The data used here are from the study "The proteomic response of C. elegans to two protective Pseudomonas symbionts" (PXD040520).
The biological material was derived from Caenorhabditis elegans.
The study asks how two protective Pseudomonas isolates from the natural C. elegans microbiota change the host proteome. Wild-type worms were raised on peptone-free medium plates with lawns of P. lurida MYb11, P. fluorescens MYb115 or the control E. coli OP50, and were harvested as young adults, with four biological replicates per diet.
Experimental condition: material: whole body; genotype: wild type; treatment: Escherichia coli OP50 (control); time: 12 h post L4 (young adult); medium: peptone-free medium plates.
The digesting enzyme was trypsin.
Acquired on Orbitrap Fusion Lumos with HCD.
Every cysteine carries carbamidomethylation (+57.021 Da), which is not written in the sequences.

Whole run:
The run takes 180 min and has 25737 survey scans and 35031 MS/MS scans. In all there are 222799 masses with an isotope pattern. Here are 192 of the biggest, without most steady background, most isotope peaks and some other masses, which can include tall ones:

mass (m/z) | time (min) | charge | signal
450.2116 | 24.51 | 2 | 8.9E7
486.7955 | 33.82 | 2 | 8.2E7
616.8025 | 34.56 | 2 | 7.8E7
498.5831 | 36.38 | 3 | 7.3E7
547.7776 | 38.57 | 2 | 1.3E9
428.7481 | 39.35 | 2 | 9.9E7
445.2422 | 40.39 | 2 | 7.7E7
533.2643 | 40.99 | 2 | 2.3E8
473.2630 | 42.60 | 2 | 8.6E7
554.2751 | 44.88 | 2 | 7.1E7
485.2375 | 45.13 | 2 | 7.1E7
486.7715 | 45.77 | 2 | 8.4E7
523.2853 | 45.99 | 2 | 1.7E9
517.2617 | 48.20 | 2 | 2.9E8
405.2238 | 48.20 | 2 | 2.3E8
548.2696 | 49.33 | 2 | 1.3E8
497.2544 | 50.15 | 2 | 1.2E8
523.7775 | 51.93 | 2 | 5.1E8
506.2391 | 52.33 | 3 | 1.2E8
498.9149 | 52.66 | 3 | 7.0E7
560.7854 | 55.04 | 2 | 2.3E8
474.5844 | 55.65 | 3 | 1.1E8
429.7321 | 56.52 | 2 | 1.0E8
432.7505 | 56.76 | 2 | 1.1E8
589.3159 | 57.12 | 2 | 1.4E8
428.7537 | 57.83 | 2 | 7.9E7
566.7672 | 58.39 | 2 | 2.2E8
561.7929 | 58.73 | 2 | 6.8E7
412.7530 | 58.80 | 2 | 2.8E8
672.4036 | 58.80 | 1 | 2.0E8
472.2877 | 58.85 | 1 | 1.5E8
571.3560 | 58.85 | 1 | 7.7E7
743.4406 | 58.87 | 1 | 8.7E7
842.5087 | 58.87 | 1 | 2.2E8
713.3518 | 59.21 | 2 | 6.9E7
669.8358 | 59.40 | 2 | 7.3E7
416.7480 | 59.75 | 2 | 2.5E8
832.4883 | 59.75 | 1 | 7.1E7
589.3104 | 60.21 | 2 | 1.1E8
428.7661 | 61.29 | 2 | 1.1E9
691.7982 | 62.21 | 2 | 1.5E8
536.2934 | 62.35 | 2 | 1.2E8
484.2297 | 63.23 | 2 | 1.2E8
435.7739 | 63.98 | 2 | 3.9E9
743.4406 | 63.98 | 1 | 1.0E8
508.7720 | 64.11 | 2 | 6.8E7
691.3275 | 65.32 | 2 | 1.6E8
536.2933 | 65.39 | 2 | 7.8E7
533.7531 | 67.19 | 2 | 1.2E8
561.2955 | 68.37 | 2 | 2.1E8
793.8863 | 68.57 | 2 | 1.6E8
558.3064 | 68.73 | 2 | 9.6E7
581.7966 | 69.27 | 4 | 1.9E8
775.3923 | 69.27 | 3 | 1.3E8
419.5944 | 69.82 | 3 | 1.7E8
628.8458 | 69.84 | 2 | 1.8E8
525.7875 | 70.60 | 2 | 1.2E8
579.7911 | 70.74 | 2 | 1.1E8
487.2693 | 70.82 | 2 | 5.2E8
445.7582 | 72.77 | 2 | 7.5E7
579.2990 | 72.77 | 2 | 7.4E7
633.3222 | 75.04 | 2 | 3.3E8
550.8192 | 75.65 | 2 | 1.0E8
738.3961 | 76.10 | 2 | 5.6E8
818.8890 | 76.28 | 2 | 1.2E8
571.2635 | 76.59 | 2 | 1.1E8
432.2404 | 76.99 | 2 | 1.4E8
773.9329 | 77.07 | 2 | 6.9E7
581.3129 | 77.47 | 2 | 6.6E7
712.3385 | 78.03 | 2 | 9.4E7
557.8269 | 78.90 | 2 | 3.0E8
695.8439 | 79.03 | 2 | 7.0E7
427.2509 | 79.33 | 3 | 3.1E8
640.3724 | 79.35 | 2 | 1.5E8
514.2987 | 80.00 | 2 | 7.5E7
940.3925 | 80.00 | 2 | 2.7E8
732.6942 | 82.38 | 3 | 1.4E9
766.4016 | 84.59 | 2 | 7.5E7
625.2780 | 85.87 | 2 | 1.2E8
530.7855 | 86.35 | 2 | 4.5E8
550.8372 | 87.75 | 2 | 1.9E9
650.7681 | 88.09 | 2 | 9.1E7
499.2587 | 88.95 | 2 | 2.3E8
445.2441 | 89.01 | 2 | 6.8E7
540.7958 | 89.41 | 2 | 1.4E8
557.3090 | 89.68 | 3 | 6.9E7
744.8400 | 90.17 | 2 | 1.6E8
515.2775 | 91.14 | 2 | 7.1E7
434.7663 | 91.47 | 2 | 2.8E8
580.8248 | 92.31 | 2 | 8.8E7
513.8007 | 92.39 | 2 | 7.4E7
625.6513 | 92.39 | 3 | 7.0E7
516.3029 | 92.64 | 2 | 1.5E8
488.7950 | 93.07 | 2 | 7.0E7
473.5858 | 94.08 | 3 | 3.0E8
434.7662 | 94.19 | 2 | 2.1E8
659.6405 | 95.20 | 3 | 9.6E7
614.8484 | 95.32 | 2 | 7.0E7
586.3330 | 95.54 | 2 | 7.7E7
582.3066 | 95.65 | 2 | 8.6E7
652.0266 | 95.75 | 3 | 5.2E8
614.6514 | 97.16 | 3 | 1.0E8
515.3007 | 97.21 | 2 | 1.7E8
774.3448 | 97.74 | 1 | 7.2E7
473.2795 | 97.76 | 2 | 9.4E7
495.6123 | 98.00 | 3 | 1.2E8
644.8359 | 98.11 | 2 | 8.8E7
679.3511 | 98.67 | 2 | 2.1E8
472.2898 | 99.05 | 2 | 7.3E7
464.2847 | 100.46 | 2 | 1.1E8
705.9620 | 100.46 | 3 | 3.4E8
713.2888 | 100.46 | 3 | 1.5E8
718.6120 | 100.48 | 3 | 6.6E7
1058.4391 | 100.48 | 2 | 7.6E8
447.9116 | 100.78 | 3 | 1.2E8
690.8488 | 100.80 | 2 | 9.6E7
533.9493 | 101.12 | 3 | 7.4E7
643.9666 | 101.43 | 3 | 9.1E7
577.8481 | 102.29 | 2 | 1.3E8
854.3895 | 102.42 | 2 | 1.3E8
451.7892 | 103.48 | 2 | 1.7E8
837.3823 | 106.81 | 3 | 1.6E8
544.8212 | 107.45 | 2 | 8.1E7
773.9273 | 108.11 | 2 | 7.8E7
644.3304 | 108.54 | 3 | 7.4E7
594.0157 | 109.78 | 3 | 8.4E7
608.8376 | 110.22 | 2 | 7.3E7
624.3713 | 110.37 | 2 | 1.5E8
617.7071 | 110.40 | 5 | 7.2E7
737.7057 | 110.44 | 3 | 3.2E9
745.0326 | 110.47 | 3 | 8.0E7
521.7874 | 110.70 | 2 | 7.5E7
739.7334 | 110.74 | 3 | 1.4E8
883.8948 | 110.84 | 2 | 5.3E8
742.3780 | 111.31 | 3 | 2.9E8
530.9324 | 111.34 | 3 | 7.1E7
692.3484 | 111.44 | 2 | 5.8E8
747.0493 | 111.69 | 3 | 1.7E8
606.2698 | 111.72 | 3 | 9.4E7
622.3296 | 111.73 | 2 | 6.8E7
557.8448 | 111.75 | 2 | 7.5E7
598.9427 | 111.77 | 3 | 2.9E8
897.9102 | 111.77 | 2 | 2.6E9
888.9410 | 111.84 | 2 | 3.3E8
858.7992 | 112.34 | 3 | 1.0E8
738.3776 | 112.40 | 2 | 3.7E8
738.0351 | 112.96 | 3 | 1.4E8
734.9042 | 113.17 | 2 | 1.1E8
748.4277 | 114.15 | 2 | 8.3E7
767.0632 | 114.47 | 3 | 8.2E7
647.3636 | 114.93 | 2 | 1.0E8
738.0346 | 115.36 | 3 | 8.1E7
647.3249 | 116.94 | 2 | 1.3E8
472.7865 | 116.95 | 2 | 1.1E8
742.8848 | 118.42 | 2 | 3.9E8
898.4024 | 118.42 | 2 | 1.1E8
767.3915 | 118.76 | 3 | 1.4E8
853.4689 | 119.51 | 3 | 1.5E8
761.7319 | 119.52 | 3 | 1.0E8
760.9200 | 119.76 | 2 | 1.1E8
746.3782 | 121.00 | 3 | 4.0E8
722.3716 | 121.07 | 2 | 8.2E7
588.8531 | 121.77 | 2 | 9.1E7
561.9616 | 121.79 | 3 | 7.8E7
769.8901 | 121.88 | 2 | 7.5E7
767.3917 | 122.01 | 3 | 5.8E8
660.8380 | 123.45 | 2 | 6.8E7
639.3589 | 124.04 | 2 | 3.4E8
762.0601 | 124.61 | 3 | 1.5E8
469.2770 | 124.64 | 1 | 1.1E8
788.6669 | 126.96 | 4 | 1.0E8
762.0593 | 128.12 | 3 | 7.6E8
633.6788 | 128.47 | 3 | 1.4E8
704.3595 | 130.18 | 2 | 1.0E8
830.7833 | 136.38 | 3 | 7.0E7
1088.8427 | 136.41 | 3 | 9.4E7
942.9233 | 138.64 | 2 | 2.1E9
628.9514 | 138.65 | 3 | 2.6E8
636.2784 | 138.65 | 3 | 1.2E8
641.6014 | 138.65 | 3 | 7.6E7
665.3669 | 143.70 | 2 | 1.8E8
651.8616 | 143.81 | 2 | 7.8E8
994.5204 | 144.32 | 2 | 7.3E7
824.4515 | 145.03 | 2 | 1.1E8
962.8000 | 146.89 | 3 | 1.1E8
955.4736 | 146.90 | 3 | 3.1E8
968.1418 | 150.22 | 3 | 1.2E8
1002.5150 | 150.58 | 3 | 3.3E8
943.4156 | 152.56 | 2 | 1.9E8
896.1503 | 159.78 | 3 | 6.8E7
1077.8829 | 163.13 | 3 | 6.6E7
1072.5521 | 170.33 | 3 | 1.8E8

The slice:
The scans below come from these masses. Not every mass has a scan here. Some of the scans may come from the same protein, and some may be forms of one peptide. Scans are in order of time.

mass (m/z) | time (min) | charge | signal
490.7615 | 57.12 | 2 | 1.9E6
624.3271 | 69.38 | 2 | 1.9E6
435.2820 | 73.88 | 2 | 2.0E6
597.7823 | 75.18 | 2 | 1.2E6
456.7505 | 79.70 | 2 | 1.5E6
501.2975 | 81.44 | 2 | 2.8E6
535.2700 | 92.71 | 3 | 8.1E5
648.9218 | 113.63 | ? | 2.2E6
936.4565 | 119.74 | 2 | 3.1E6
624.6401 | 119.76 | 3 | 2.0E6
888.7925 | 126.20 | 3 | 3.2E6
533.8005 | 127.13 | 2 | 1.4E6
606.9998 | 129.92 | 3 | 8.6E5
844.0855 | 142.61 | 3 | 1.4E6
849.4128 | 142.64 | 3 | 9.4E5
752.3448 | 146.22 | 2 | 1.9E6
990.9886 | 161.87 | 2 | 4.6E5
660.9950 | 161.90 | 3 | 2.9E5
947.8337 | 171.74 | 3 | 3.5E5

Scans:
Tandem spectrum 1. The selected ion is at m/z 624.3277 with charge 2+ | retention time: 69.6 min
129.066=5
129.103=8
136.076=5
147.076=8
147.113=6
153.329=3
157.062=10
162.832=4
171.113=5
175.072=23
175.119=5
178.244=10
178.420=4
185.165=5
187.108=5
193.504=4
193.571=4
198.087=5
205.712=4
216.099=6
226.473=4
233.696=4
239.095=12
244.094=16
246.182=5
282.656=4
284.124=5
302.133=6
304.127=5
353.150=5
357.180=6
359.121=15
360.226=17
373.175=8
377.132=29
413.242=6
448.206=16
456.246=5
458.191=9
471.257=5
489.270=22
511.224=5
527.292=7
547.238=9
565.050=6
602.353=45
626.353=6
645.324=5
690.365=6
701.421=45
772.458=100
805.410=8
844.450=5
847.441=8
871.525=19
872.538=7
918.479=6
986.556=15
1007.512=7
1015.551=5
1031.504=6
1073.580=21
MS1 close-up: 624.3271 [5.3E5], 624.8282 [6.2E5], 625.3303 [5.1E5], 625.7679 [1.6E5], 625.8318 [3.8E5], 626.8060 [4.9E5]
Top candidate: SSSDVAVIENVK, 99%
Source protein: CPG4 domain-containing protein (CELE_E01G4.6, G5EDV0)
Fragment annotation: 147.113 -> y_1 | 246.182 -> y_2 | 360.226 -> y_3 | 489.270 -> y_4 | 602.353 -> y_5 | 701.421 -> y_6 | 772.458 -> y_7 | 871.525 -> y_8 | 986.556 -> y_9 | 1073.580 -> y_10 | 175.072 -> b_2 | 377.132 -> b_4 | 547.238 -> b_6 | 129.103 -> y_1-H2O | 471.257 -> y_4-H2O | 157.062 -> b_2-H2O | 244.094 -> b_3-H2O | 359.121 -> b_4-H2O | 458.191 -> b_5-H2O | 147.076 -> a_2 | 171.113 -> internal VA | 284.124 -> internal SDV-H2O | 302.133 -> internal SDV | 357.180 -> internal IEN | 373.175 -> internal SDVA | 413.242 -> internal AVIE | 456.246 -> internal VIEN

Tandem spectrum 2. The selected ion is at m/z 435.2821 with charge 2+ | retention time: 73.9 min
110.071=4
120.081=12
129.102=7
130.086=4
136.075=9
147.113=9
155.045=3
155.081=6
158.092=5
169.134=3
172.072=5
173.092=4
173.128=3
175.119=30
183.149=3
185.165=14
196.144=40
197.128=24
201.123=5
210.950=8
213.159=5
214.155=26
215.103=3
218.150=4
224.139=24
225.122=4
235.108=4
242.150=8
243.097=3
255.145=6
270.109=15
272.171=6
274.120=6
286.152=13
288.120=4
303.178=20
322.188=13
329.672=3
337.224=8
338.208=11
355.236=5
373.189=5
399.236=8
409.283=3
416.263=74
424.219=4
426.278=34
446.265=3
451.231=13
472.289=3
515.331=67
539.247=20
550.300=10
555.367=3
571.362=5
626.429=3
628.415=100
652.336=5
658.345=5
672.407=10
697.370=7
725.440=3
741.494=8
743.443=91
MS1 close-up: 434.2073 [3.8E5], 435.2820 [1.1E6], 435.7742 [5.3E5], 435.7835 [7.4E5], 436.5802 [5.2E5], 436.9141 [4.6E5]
Top candidate: QLLVIQR, 98%
Source protein: CPG4 domain-containing protein (CELE_E01G4.6, G5EDV0)
Fragment annotation: 175.119 -> y_1 | 303.178 -> y_2 | 416.263 -> y_3 | 515.331 -> y_4 | 628.415 -> y_5 | 741.494 -> y_6 | 242.150 -> b_2 | 355.236 -> b_3 | 158.092 -> y_1-NH3 | 286.152 -> y_2-NH3 | 399.236 -> y_3-NH3 | 224.139 -> b_2-H2O | 225.122 -> b_2-NH3 | 337.224 -> b_3-H2O | 338.208 -> b_3-NH3 | 214.155 -> a_2 | 426.278 -> precursor-H2O^2+ | 185.165 -> internal LV-CO | 213.159 -> internal LV

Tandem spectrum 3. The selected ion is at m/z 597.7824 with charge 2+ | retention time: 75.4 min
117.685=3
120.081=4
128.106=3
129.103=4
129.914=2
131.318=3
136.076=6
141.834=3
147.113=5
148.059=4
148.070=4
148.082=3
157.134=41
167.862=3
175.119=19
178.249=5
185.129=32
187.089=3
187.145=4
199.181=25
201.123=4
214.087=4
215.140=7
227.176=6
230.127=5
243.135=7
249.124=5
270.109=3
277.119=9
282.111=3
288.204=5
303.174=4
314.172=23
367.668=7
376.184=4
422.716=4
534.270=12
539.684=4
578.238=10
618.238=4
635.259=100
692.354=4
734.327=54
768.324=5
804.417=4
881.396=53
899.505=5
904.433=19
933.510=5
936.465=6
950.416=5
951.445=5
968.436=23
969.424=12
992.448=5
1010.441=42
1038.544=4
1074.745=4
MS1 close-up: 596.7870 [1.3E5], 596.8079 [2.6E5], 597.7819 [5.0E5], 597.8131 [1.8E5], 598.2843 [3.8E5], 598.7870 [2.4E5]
Top candidate: ALEFVGCQDR, 99%
Source protein: CPG4 domain-containing protein (CELE_E01G4.6, G5EDV0)
Fragment annotation: 175.119 -> y_1 | 578.238 -> y_4 | 635.259 -> y_5 | 734.327 -> y_6 | 367.668 -> y_6^2+ | 881.396 -> y_7 | 1010.441 -> y_8 | 185.129 -> b_2 | 314.172 -> b_3 | 618.238 -> y_5-NH3 | 157.134 -> a_2 | 215.140 -> internal LE-CO | 243.135 -> internal LE | 249.124 -> internal EF-CO | 277.119 -> internal EF | 120.081 -> F immonium

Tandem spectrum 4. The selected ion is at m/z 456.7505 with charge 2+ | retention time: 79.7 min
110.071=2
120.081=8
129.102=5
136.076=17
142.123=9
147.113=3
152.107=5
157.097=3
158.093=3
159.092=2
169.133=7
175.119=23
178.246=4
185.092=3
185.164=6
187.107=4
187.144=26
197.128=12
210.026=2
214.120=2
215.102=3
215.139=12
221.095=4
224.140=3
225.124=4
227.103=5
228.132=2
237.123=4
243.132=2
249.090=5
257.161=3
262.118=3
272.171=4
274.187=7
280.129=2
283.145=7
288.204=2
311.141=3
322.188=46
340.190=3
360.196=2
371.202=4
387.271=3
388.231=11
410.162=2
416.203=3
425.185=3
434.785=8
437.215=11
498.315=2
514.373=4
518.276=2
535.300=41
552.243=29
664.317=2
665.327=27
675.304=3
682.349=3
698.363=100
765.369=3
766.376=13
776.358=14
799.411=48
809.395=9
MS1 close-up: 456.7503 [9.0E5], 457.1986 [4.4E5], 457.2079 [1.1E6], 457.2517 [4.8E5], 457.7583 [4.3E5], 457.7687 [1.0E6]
Top candidate: LTYFNVR, 99%
Source protein: glutathione transferase (gst-27, Q9NAB3)
Fragment annotation: 175.119 -> y_1 | 274.187 -> y_2 | 388.231 -> y_3 | 535.300 -> y_4 | 698.363 -> y_5 | 799.411 -> y_6 | 215.139 -> b_2 | 158.093 -> y_1-NH3 | 257.161 -> y_2-NH3 | 371.202 -> y_3-NH3 | 518.276 -> y_4-NH3 | 197.128 -> b_2-H2O | 360.196 -> b_3-H2O | 187.144 -> a_2 | 214.120 -> internal NV | 262.118 -> internal FN | 283.145 -> internal YF-CO | 311.141 -> internal YF | 425.185 -> internal YFN | 120.081 -> F immonium | 136.076 -> Y immonium

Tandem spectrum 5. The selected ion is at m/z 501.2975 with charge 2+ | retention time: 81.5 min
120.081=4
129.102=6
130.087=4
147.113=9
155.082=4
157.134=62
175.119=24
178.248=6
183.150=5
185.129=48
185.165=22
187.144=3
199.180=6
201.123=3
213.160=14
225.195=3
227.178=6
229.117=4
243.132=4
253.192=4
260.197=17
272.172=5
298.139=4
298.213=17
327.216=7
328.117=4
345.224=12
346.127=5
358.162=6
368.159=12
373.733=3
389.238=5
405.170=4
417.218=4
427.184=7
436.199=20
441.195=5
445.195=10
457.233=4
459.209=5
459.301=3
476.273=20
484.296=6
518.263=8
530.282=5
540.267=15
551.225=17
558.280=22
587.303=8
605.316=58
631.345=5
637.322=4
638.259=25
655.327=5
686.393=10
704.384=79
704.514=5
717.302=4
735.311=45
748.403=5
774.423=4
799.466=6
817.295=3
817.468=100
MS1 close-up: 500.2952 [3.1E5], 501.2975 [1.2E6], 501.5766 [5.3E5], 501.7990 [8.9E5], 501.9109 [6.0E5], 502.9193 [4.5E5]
Top candidate: ALLVESEIK, 99%
Source protein: CPG4 domain-containing protein (CELE_E01G4.6, G5EDV0)
Fragment annotation: 147.113 -> y_1 | 260.197 -> y_2 | 389.238 -> y_3 | 476.273 -> y_4 | 605.316 -> y_5 | 704.384 -> y_6 | 817.468 -> y_7 | 185.129 -> b_2 | 298.213 -> b_3 | 129.102 -> y_1-H2O | 130.087 -> y_1-NH3 | 587.303 -> y_5-H2O | 157.134 -> a_2 | 185.165 -> internal LV-CO | 199.180 -> internal LL-CO | 201.123 -> internal VE-CO | 213.160 -> internal LV | 227.178 -> internal LL | 229.117 -> internal VE | 328.117 -> internal ESE-H2O | 346.127 -> internal ESE | 445.195 -> internal VESE | 459.209 -> internal ESEI
Likely interfering peptide: IEDVTPIPSDCTR [z=3] - 175.119 -> y_1 | 243.132 -> b_2 | 358.162 -> b_3 | 436.199 -> y_3 | 457.233 -> b_4 | 551.225 -> y_4 | 558.280 -> b_5 | 638.259 -> y_5 | 655.327 -> b_6 | 735.311 -> y_6

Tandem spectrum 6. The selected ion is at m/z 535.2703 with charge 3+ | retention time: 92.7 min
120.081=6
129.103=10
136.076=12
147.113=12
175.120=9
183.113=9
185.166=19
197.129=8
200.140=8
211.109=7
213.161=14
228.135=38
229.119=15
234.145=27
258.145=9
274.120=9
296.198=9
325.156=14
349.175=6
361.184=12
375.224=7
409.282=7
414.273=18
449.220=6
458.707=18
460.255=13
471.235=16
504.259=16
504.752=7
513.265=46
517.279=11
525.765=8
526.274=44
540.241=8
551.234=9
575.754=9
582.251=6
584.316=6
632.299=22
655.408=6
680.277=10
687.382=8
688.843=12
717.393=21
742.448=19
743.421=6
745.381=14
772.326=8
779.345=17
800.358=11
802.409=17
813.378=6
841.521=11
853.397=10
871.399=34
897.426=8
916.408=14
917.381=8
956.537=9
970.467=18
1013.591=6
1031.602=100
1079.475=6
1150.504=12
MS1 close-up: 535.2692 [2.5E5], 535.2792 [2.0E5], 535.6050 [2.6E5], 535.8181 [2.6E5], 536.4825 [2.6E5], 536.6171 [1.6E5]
Top candidate: LNILAYHVESDDSK, 99%
Source protein: NudC domain-containing protein 1 (C44E4.5, A6PVA1)
Fragment annotation: 147.113 -> y_1 | 234.145 -> y_2 | 349.175 -> y_3 | 551.234 -> y_5 | 680.277 -> y_6 | 779.345 -> y_7 | 916.408 -> y_8 | 458.707 -> y_8^2+ | 1079.475 -> y_9 | 540.241 -> y_9^2+ | 1150.504 -> y_10 | 575.754 -> y_10^2+ | 632.299 -> y_11^2+ | 688.843 -> y_12^2+ | 228.135 -> b_2 | 129.103 -> y_1-H2O | 211.109 -> b_2-NH3 | 200.140 -> a_2 | 802.409 -> precursor^2+ | 471.235 -> internal AYHV | 136.076 -> Y immonium

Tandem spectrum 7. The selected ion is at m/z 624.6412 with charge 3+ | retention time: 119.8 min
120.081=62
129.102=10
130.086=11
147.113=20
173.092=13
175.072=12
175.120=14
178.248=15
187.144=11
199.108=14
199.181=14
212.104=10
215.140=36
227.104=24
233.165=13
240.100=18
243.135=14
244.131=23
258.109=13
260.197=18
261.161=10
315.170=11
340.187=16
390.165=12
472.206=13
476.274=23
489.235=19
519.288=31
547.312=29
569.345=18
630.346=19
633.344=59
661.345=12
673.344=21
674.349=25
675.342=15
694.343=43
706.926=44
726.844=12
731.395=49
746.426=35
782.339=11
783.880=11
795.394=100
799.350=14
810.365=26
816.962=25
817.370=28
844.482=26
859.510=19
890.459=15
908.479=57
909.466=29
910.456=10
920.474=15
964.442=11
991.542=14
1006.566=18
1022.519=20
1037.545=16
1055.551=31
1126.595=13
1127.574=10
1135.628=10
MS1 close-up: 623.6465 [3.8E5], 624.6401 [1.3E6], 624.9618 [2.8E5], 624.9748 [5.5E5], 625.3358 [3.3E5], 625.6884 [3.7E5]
Top candidate: SSTNVEQAFLTM[Oxidation]ASEIK, 99%
Source protein: RAB family (rab-1, Q9UAQ6)
Fragment annotation: 147.113 -> y_1 | 260.197 -> y_2 | 476.274 -> y_4 | 547.312 -> y_5 | 694.343 -> y_6 | 795.394 -> y_7 | 908.479 -> y_8 | 1055.551 -> y_9 | 1126.595 -> y_10 | 175.072 -> b_2 | 390.165 -> b_4 | 489.235 -> b_5 | 817.370 -> b_8 | 964.442 -> b_9 | 129.102 -> y_1-H2O | 130.086 -> y_1-NH3 | 630.346 -> y_6-CH4SO | 731.395 -> y_7-CH4SO | 844.482 -> y_8-CH4SO | 890.459 -> y_8-H2O | 1037.545 -> y_9-H2O | 258.109 -> b_3-H2O | 472.206 -> b_5-NH3 | 799.350 -> b_8-H2O | 315.170 -> internal TNV | 120.081 -> F immonium

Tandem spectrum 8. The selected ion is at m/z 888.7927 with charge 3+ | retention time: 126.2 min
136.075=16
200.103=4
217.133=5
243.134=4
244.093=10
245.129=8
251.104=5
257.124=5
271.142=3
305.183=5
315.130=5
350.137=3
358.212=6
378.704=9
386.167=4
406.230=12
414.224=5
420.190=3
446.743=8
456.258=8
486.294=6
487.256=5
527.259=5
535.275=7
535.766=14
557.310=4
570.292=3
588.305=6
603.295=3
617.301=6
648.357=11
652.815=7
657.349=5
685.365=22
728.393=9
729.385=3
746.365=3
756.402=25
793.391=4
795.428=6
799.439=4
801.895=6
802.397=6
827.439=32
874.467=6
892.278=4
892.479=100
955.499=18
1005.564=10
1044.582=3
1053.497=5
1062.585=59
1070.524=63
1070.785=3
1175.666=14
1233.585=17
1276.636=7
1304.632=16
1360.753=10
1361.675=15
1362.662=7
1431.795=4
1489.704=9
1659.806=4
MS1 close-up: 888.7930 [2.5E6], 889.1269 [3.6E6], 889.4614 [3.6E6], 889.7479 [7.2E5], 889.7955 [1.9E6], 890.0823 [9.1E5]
Top candidate: RAVETQAAQDYAGQLGIPFLETSAK, 99%
Source protein: RAB family (rab-1, Q9UAQ6)
Fragment annotation: 305.183 -> y_3 | 406.230 -> y_4 | 535.275 -> y_5 | 648.357 -> y_6 | 795.428 -> y_7 | 892.479 -> y_8 | 446.743 -> y_8^2+ | 1005.564 -> y_9 | 1062.585 -> y_10 | 1175.666 -> y_11 | 1360.753 -> y_13 | 1431.795 -> y_14 | 456.258 -> b_4 | 557.310 -> b_5 | 685.365 -> b_6 | 756.402 -> b_7 | 378.704 -> b_7^2+ | 827.439 -> b_8 | 414.224 -> b_8^2+ | 955.499 -> b_9 | 1070.524 -> b_10 | 535.766 -> b_10^2+ | 1233.585 -> b_11 | 617.301 -> b_11^2+ | 1304.632 -> b_12 | 652.815 -> b_12^2+ | 1489.704 -> b_14 | 801.895 -> b_15^2+ | 1659.806 -> b_16 | 874.467 -> y_8-H2O | 1044.582 -> y_10-H2O | 1053.497 -> b_10-NH3 | 527.259 -> b_10-NH3^2+ | 793.391 -> b_15-NH3^2+ | 799.439 -> a_8 | 1276.636 -> a_12 | 200.103 -> internal QA | 217.133 -> internal PF-CO | 243.134 -> internal LE | 244.093 -> internal QD | 245.129 -> internal PF | 257.124 -> internal AGQ | 271.142 -> internal QAA | 315.130 -> internal AQD | 350.137 -> internal DYA | 358.212 -> internal IPF | 386.167 -> internal AAQD | 420.190 -> internal YAGQ | 487.256 -> internal PFLE | 588.305 -> internal PFLET | 136.075 -> Y immonium | 802.397 -> b_15^2+ isotope

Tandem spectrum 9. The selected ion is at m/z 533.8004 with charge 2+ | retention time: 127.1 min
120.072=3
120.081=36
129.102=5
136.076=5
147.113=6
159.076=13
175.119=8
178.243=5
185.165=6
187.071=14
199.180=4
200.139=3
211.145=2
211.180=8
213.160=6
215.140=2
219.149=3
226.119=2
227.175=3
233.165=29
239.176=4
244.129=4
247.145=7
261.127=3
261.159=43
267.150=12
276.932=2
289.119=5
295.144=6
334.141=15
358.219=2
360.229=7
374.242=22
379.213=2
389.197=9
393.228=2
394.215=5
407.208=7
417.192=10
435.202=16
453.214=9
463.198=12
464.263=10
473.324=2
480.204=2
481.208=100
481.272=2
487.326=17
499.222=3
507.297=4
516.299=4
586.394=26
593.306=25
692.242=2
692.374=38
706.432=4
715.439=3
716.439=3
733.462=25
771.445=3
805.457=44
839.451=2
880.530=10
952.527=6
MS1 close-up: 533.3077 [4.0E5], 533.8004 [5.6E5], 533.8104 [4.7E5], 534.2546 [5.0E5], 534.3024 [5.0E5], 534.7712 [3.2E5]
Top candidate: DAFFVIINK, 99%
Source protein: glutathione transferase (gst-27, Q9NAB3)
Fragment annotation: 147.113 -> y_1 | 261.159 -> y_2 | 374.242 -> y_3 | 487.326 -> y_4 | 586.394 -> y_5 | 733.462 -> y_6 | 880.530 -> y_7 | 187.071 -> b_2 | 334.141 -> b_3 | 481.208 -> b_4 | 129.102 -> y_1-H2O | 244.129 -> y_2-NH3 | 716.439 -> y_6-NH3 | 463.198 -> b_4-H2O | 159.076 -> a_2 | 453.214 -> a_4 | 185.165 -> internal VI-CO | 199.180 -> internal II-CO | 213.160 -> internal VI | 219.149 -> internal FV-CO | 227.175 -> internal II | 247.145 -> internal FV | 267.150 -> internal FF-CO | 295.144 -> internal FF | 360.229 -> internal FVI | 394.215 -> internal FFV | 507.297 -> internal FFVI | 120.081 -> F immonium
Likely interfering peptide: LFIVEAFAR [z=2] - 175.119 -> y_1 | 393.228 -> y_3 | 464.263 -> y_4 | 593.306 -> y_5 | 692.374 -> y_6 | 805.457 -> y_7 | 952.527 -> y_8

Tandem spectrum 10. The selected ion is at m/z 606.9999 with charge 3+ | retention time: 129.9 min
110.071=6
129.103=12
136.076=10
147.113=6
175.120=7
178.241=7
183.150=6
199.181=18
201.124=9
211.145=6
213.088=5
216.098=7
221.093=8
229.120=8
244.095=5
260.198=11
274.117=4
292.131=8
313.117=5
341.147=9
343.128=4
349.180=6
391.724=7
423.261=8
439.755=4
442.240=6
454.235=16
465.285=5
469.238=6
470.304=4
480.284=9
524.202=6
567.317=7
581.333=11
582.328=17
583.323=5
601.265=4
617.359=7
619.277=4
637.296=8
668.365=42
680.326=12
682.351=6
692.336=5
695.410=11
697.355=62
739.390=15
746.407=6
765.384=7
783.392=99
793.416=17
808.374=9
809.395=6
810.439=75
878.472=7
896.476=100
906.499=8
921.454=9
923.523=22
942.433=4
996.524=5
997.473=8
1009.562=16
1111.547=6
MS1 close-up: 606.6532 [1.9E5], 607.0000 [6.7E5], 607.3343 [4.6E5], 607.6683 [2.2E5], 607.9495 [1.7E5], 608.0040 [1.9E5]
Top candidate: DLKPENLLIDSTGYLK, 99%
Source protein: Isoform a of cAMP-dependent protein kinase catalytic subunit (kin-1, P21137-2) (or a close relative)
Fragment annotation: 147.113 -> y_1 | 260.198 -> y_2 | 423.261 -> y_3 | 480.284 -> y_4 | 581.333 -> y_5 | 668.365 -> y_6 | 783.392 -> y_7 | 896.476 -> y_8 | 1009.562 -> y_9 | 229.120 -> b_2 | 697.355 -> b_6 | 349.180 -> b_6^2+ | 810.439 -> b_7 | 923.523 -> b_8 | 129.103 -> y_1-H2O | 765.384 -> y_7-H2O | 878.472 -> y_8-H2O | 680.326 -> b_6-NH3 | 793.416 -> b_7-NH3 | 906.499 -> b_8-NH3 | 567.317 -> b_10-H2O^2+ | 201.124 -> a_2 | 216.098 -> internal EN-CO | 221.093 -> internal GY | 244.095 -> internal EN | 341.147 -> internal PEN | 454.235 -> internal PENL | 136.076 -> Y immonium

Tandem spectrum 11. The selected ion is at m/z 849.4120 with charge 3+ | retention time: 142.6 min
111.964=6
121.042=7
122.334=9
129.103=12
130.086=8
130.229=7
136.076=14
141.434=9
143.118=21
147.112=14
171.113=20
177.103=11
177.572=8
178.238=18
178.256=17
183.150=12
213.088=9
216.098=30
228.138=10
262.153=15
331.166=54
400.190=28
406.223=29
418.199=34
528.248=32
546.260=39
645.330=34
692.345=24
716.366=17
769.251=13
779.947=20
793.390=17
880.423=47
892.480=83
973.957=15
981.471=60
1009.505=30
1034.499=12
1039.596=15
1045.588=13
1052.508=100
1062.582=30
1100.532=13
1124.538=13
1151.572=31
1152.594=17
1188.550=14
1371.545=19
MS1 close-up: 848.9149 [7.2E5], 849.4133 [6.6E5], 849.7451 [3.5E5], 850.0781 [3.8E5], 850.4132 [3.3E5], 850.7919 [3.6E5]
Top candidate: AVETQAAQDYAGQLGIPFLETSAK and a potassium ion in place of a proton (+37.956 Da), position not fixed by the fragments, 40%
Source protein: RAB family (rab-1, Q9UAQ6), if the peptide is right
Fragment annotation: 147.112 -> y_1 | 406.223 -> y_4 | 892.480 -> y_8 | 1062.582 -> y_10 | 973.957 -> y_18^2+ | 1009.505 -> y_19^2+ | 1188.550 -> y_22^2+ | 171.113 -> b_2 | 1371.545 -> b_13 | 129.103 -> y_1-H2O | 130.086 -> y_1-NH3 | 143.118 -> a_2 | 136.076 -> Y immonium

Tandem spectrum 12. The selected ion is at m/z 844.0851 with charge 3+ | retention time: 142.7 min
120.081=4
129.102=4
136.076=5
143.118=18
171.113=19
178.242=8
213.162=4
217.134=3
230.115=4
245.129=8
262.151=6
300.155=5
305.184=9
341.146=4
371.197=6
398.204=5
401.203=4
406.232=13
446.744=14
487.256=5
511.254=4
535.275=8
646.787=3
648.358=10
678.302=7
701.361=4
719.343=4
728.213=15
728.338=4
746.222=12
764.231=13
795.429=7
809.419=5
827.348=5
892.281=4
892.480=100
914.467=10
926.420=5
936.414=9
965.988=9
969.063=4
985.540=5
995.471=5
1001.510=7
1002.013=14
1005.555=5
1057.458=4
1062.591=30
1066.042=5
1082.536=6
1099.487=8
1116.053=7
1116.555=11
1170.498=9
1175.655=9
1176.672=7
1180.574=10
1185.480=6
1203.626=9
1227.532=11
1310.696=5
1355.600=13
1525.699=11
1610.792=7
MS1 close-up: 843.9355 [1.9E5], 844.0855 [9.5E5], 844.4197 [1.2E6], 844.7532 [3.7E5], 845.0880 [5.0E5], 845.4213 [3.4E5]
Relative to scan 8, the neutral mass is about 134.12 Da lighter. Shared peaks include scan 8's y_5, y_6, y_7, y_8, y_8^2+, y_9, y_10 and y_11. Shifted by that mass: that scan's b_10 to 936.414 (b_9 here), b_11 to 1099.487 (b_10 here), b_12 to 1170.498 (b_11 here), b_14 to 1355.600 (b_13 here), b_16 to 1525.699 (b_15 here).
Top candidate: AVETQAAQDYAGQLGIPFLETSAK plus a sodium ion in place of a proton (+21.982 Da), site not determined, 90%
Source protein: RAB family (rab-1, Q9UAQ6)
Fragment annotation: 305.184 -> y_3 | 406.232 -> y_4 | 535.275 -> y_5 | 648.358 -> y_6 | 795.429 -> y_7 | 892.480 -> y_8 | 446.744 -> y_8^2+ | 1005.555 -> y_9 | 1062.591 -> y_10 | 1175.655 -> y_11 | 965.988 -> y_18^2+ | 1001.510 -> y_19^2+ | 1116.053 -> y_21^2+ | 1180.574 -> y_22^2+ | 171.113 -> b_2 | 300.155 -> b_3 | 401.203 -> b_4 | 936.414 -> b_9 | 1099.487 -> b_10 | 1170.498 -> b_11 | 1227.532 -> b_12 | 1355.600 -> b_13 | 1525.699 -> b_15 | 129.102 -> y_1-H2O | 511.254 -> b_5-H2O | 143.118 -> a_2 | 217.134 -> internal PF-CO | 230.115 -> internal TQ | 245.129 -> internal PF | 487.256 -> internal PFLE | 120.081 -> F immonium | 136.076 -> Y immonium | 1002.013 -> y_19^2+ isotope | 1116.555 -> y_21^2+ isotope

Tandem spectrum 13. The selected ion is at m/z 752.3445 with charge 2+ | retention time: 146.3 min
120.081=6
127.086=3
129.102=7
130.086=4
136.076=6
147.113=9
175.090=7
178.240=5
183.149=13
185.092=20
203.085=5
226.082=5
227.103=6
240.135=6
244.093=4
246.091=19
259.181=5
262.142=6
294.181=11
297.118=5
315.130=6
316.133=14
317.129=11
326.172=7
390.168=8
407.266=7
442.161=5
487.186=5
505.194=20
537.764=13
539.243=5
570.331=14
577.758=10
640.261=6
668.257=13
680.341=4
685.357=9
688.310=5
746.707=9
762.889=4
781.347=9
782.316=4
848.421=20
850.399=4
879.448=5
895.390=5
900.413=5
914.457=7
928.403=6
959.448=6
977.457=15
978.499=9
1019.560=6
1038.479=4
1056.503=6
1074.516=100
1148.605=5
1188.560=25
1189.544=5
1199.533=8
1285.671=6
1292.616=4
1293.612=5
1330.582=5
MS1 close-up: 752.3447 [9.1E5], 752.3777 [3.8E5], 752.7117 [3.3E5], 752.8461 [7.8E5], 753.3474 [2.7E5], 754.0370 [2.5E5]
Top candidate: [Acetyl]-AAMNPEYDYLFK, 99%
Source protein: RAB family (rab-1, Q9UAQ6)
Fragment annotation: 147.113 -> y_1 | 294.181 -> y_2 | 407.266 -> y_3 | 570.331 -> y_4 | 685.357 -> y_5 | 848.421 -> y_6 | 977.457 -> y_7 | 1074.516 -> y_8 | 537.764 -> y_8^2+ | 1188.560 -> y_9 | 185.092 -> b_2 | 316.133 -> b_3 | 129.102 -> y_1-H2O | 130.086 -> y_1-NH3 | 959.448 -> y_7-H2O | 1056.503 -> y_8-H2O | 175.090 -> internal AM-CO | 203.085 -> internal AM | 227.103 -> internal PE | 246.091 -> internal MN | 317.129 -> internal AMN | 390.168 -> internal PEY | 442.161 -> internal YDY | 505.194 -> internal PEYD | 668.257 -> internal PEYDY | 781.347 -> internal PEYDYL | 120.081 -> F immonium | 136.076 -> Y immonium

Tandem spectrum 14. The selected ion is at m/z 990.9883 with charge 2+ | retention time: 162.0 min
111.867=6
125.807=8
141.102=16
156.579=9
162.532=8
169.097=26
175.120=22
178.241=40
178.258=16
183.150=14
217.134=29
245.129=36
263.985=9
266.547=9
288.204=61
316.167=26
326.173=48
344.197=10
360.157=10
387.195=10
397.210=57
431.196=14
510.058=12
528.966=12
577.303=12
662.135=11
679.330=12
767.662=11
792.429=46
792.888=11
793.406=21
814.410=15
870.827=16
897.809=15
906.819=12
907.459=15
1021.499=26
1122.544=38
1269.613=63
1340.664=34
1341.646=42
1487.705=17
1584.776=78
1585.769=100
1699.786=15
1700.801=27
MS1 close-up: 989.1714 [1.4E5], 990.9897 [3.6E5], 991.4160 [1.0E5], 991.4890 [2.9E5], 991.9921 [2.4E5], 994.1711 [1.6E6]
Top candidate: APIDPFAFTNDLEFDLR, 99%
Source protein: Prolyl carboxy peptidase like protein 5 (pcp-5, P34676)
Fragment annotation: 175.120 -> y_1 | 288.204 -> y_2 | 792.429 -> y_6 | 907.459 -> y_7 | 1021.499 -> y_8 | 1122.544 -> y_9 | 1269.613 -> y_10 | 1340.664 -> y_11 | 1487.705 -> y_12 | 1584.776 -> y_13 | 792.888 -> y_13^2+ | 1699.786 -> y_14 | 169.097 -> b_2 | 397.210 -> b_4 | 141.102 -> a_2 | 217.134 -> internal PF-CO | 245.129 -> internal PF | 316.167 -> internal PFA | 326.173 -> internal PID | 360.157 -> internal DPF | 431.196 -> internal DPFA | 1585.769 -> y_13 isotope | 1700.801 -> y_14 isotope

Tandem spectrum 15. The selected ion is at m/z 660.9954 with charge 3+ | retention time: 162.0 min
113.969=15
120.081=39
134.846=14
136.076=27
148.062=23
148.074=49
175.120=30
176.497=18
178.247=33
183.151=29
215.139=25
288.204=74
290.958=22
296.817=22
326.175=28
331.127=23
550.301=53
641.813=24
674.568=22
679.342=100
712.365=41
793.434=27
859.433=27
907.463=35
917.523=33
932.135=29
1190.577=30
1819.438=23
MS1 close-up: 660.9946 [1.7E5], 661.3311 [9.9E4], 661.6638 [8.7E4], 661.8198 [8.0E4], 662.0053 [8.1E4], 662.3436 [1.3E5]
The same neutral mass as scan 14, in a different charge state and at about the same time. The peaks in common include that scan's y_1, y_2 and y_7.
Top candidate: APIDPFAFTNDLEFDLR, 90%
Source protein: Prolyl carboxy peptidase like protein 5 (pcp-5, P34676)
Fragment annotation: 175.120 -> y_1 | 288.204 -> y_2 | 550.301 -> y_4 | 679.342 -> y_5 | 907.463 -> y_7 | 712.365 -> b_7 | 859.433 -> b_8 | 326.175 -> internal PID | 331.127 -> internal TND | 120.081 -> F immonium

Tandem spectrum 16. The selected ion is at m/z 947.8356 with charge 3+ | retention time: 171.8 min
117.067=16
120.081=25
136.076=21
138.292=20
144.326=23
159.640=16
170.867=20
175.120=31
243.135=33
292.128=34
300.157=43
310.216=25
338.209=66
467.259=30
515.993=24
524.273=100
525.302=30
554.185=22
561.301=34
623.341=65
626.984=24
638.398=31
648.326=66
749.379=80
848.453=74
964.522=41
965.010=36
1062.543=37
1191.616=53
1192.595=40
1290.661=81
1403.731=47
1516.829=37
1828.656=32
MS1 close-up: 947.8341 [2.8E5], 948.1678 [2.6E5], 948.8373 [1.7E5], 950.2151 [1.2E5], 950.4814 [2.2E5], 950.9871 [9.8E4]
Top candidate: [Gln->pyro-Glu]-QLIEGVYQPGGTVLLVEDVVTSGESIR, 99%
Source protein: Orotate phosphoribosyltransferase (R12E2.11, O61790)
Fragment annotation: 175.120 -> y_1 | 561.301 -> y_5 | 648.326 -> y_6 | 749.379 -> y_7 | 848.453 -> y_8 | 1062.543 -> y_10 | 1290.661 -> y_12 | 1403.731 -> y_13 | 1516.829 -> y_14 | 964.522 -> y_19^2+ | 338.209 -> b_3 | 524.273 -> b_5 | 623.341 -> b_6 | 310.216 -> a_3 | 243.135 -> internal IE | 292.128 -> internal YQ | 300.157 -> internal IEG | 525.302 -> internal PGGTVL | 136.076 -> Y immonium

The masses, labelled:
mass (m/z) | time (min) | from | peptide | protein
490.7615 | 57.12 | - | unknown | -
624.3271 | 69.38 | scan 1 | SSSDVAVIENVK | CPG4 domain-containing protein (G5EDV0)
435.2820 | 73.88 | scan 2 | QLLVIQR | CPG4 domain-containing protein (G5EDV0)
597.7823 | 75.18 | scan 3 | ALEFVGCQDR | CPG4 domain-containing protein (G5EDV0)
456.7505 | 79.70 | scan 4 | LTYFNVR | gst-27
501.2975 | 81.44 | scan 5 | ALLVESEIK | CPG4 domain-containing protein (G5EDV0)
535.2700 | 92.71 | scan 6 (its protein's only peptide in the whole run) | LNILAYHVESDDSK | C44E4.5 (rests on one peptide)
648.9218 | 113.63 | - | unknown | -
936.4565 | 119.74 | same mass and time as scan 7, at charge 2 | SSTNVEQAFLTM[Oxidation]ASEIK | rab-1
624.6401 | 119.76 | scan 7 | SSTNVEQAFLTM[Oxidation]ASEIK | rab-1
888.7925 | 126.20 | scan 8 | RAVETQAAQDYAGQLGIPFLETSAK | rab-1
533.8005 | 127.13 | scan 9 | DAFFVIINK | gst-27
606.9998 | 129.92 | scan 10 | DLKPENLLIDSTGYLK | kin-1 (or a close relative)
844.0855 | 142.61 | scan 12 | AVETQAAQDYAGQLGIPFLETSAK and a sodium ion in place of a proton (+21.982 Da), position not fixed by the fragments | rab-1
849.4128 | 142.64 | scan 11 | AVETQAAQDYAGQLGIPFLETSAK + a potassium ion in place of a proton (+37.956 Da) (site open) (only a guess) | rab-1, if the peptide is right
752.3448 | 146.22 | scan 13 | [Acetyl]-AAMNPEYDYLFK | rab-1
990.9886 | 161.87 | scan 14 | APIDPFAFTNDLEFDLR | pcp-5
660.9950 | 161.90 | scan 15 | APIDPFAFTNDLEFDLR | pcp-5
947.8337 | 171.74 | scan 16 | [Gln->pyro-Glu]-QLIEGVYQPGGTVLLVEDVVTSGESIR | R12E2.11

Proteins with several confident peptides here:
- Scans 1, 2, 3 and 5: 4 peptides of CPG4 domain-containing protein (CELE_E01G4.6, G5EDV0). These scans cover residues 69-78, 538-546, 658-669 and 748-754 of its 884 residues.
- Scans 4 and 9: 2 peptides of glutathione transferase (gst-27, Q9NAB3). These scans cover residues 6-12 and 133-141 of its 209 residues.
- Scans 7, 8, 12 and 13: 4 peptides of RAB family (rab-1, Q9UAQ6). These scans cover residues 2-13 and 132-173 of its 205 residues. Scan 11 may belong here too.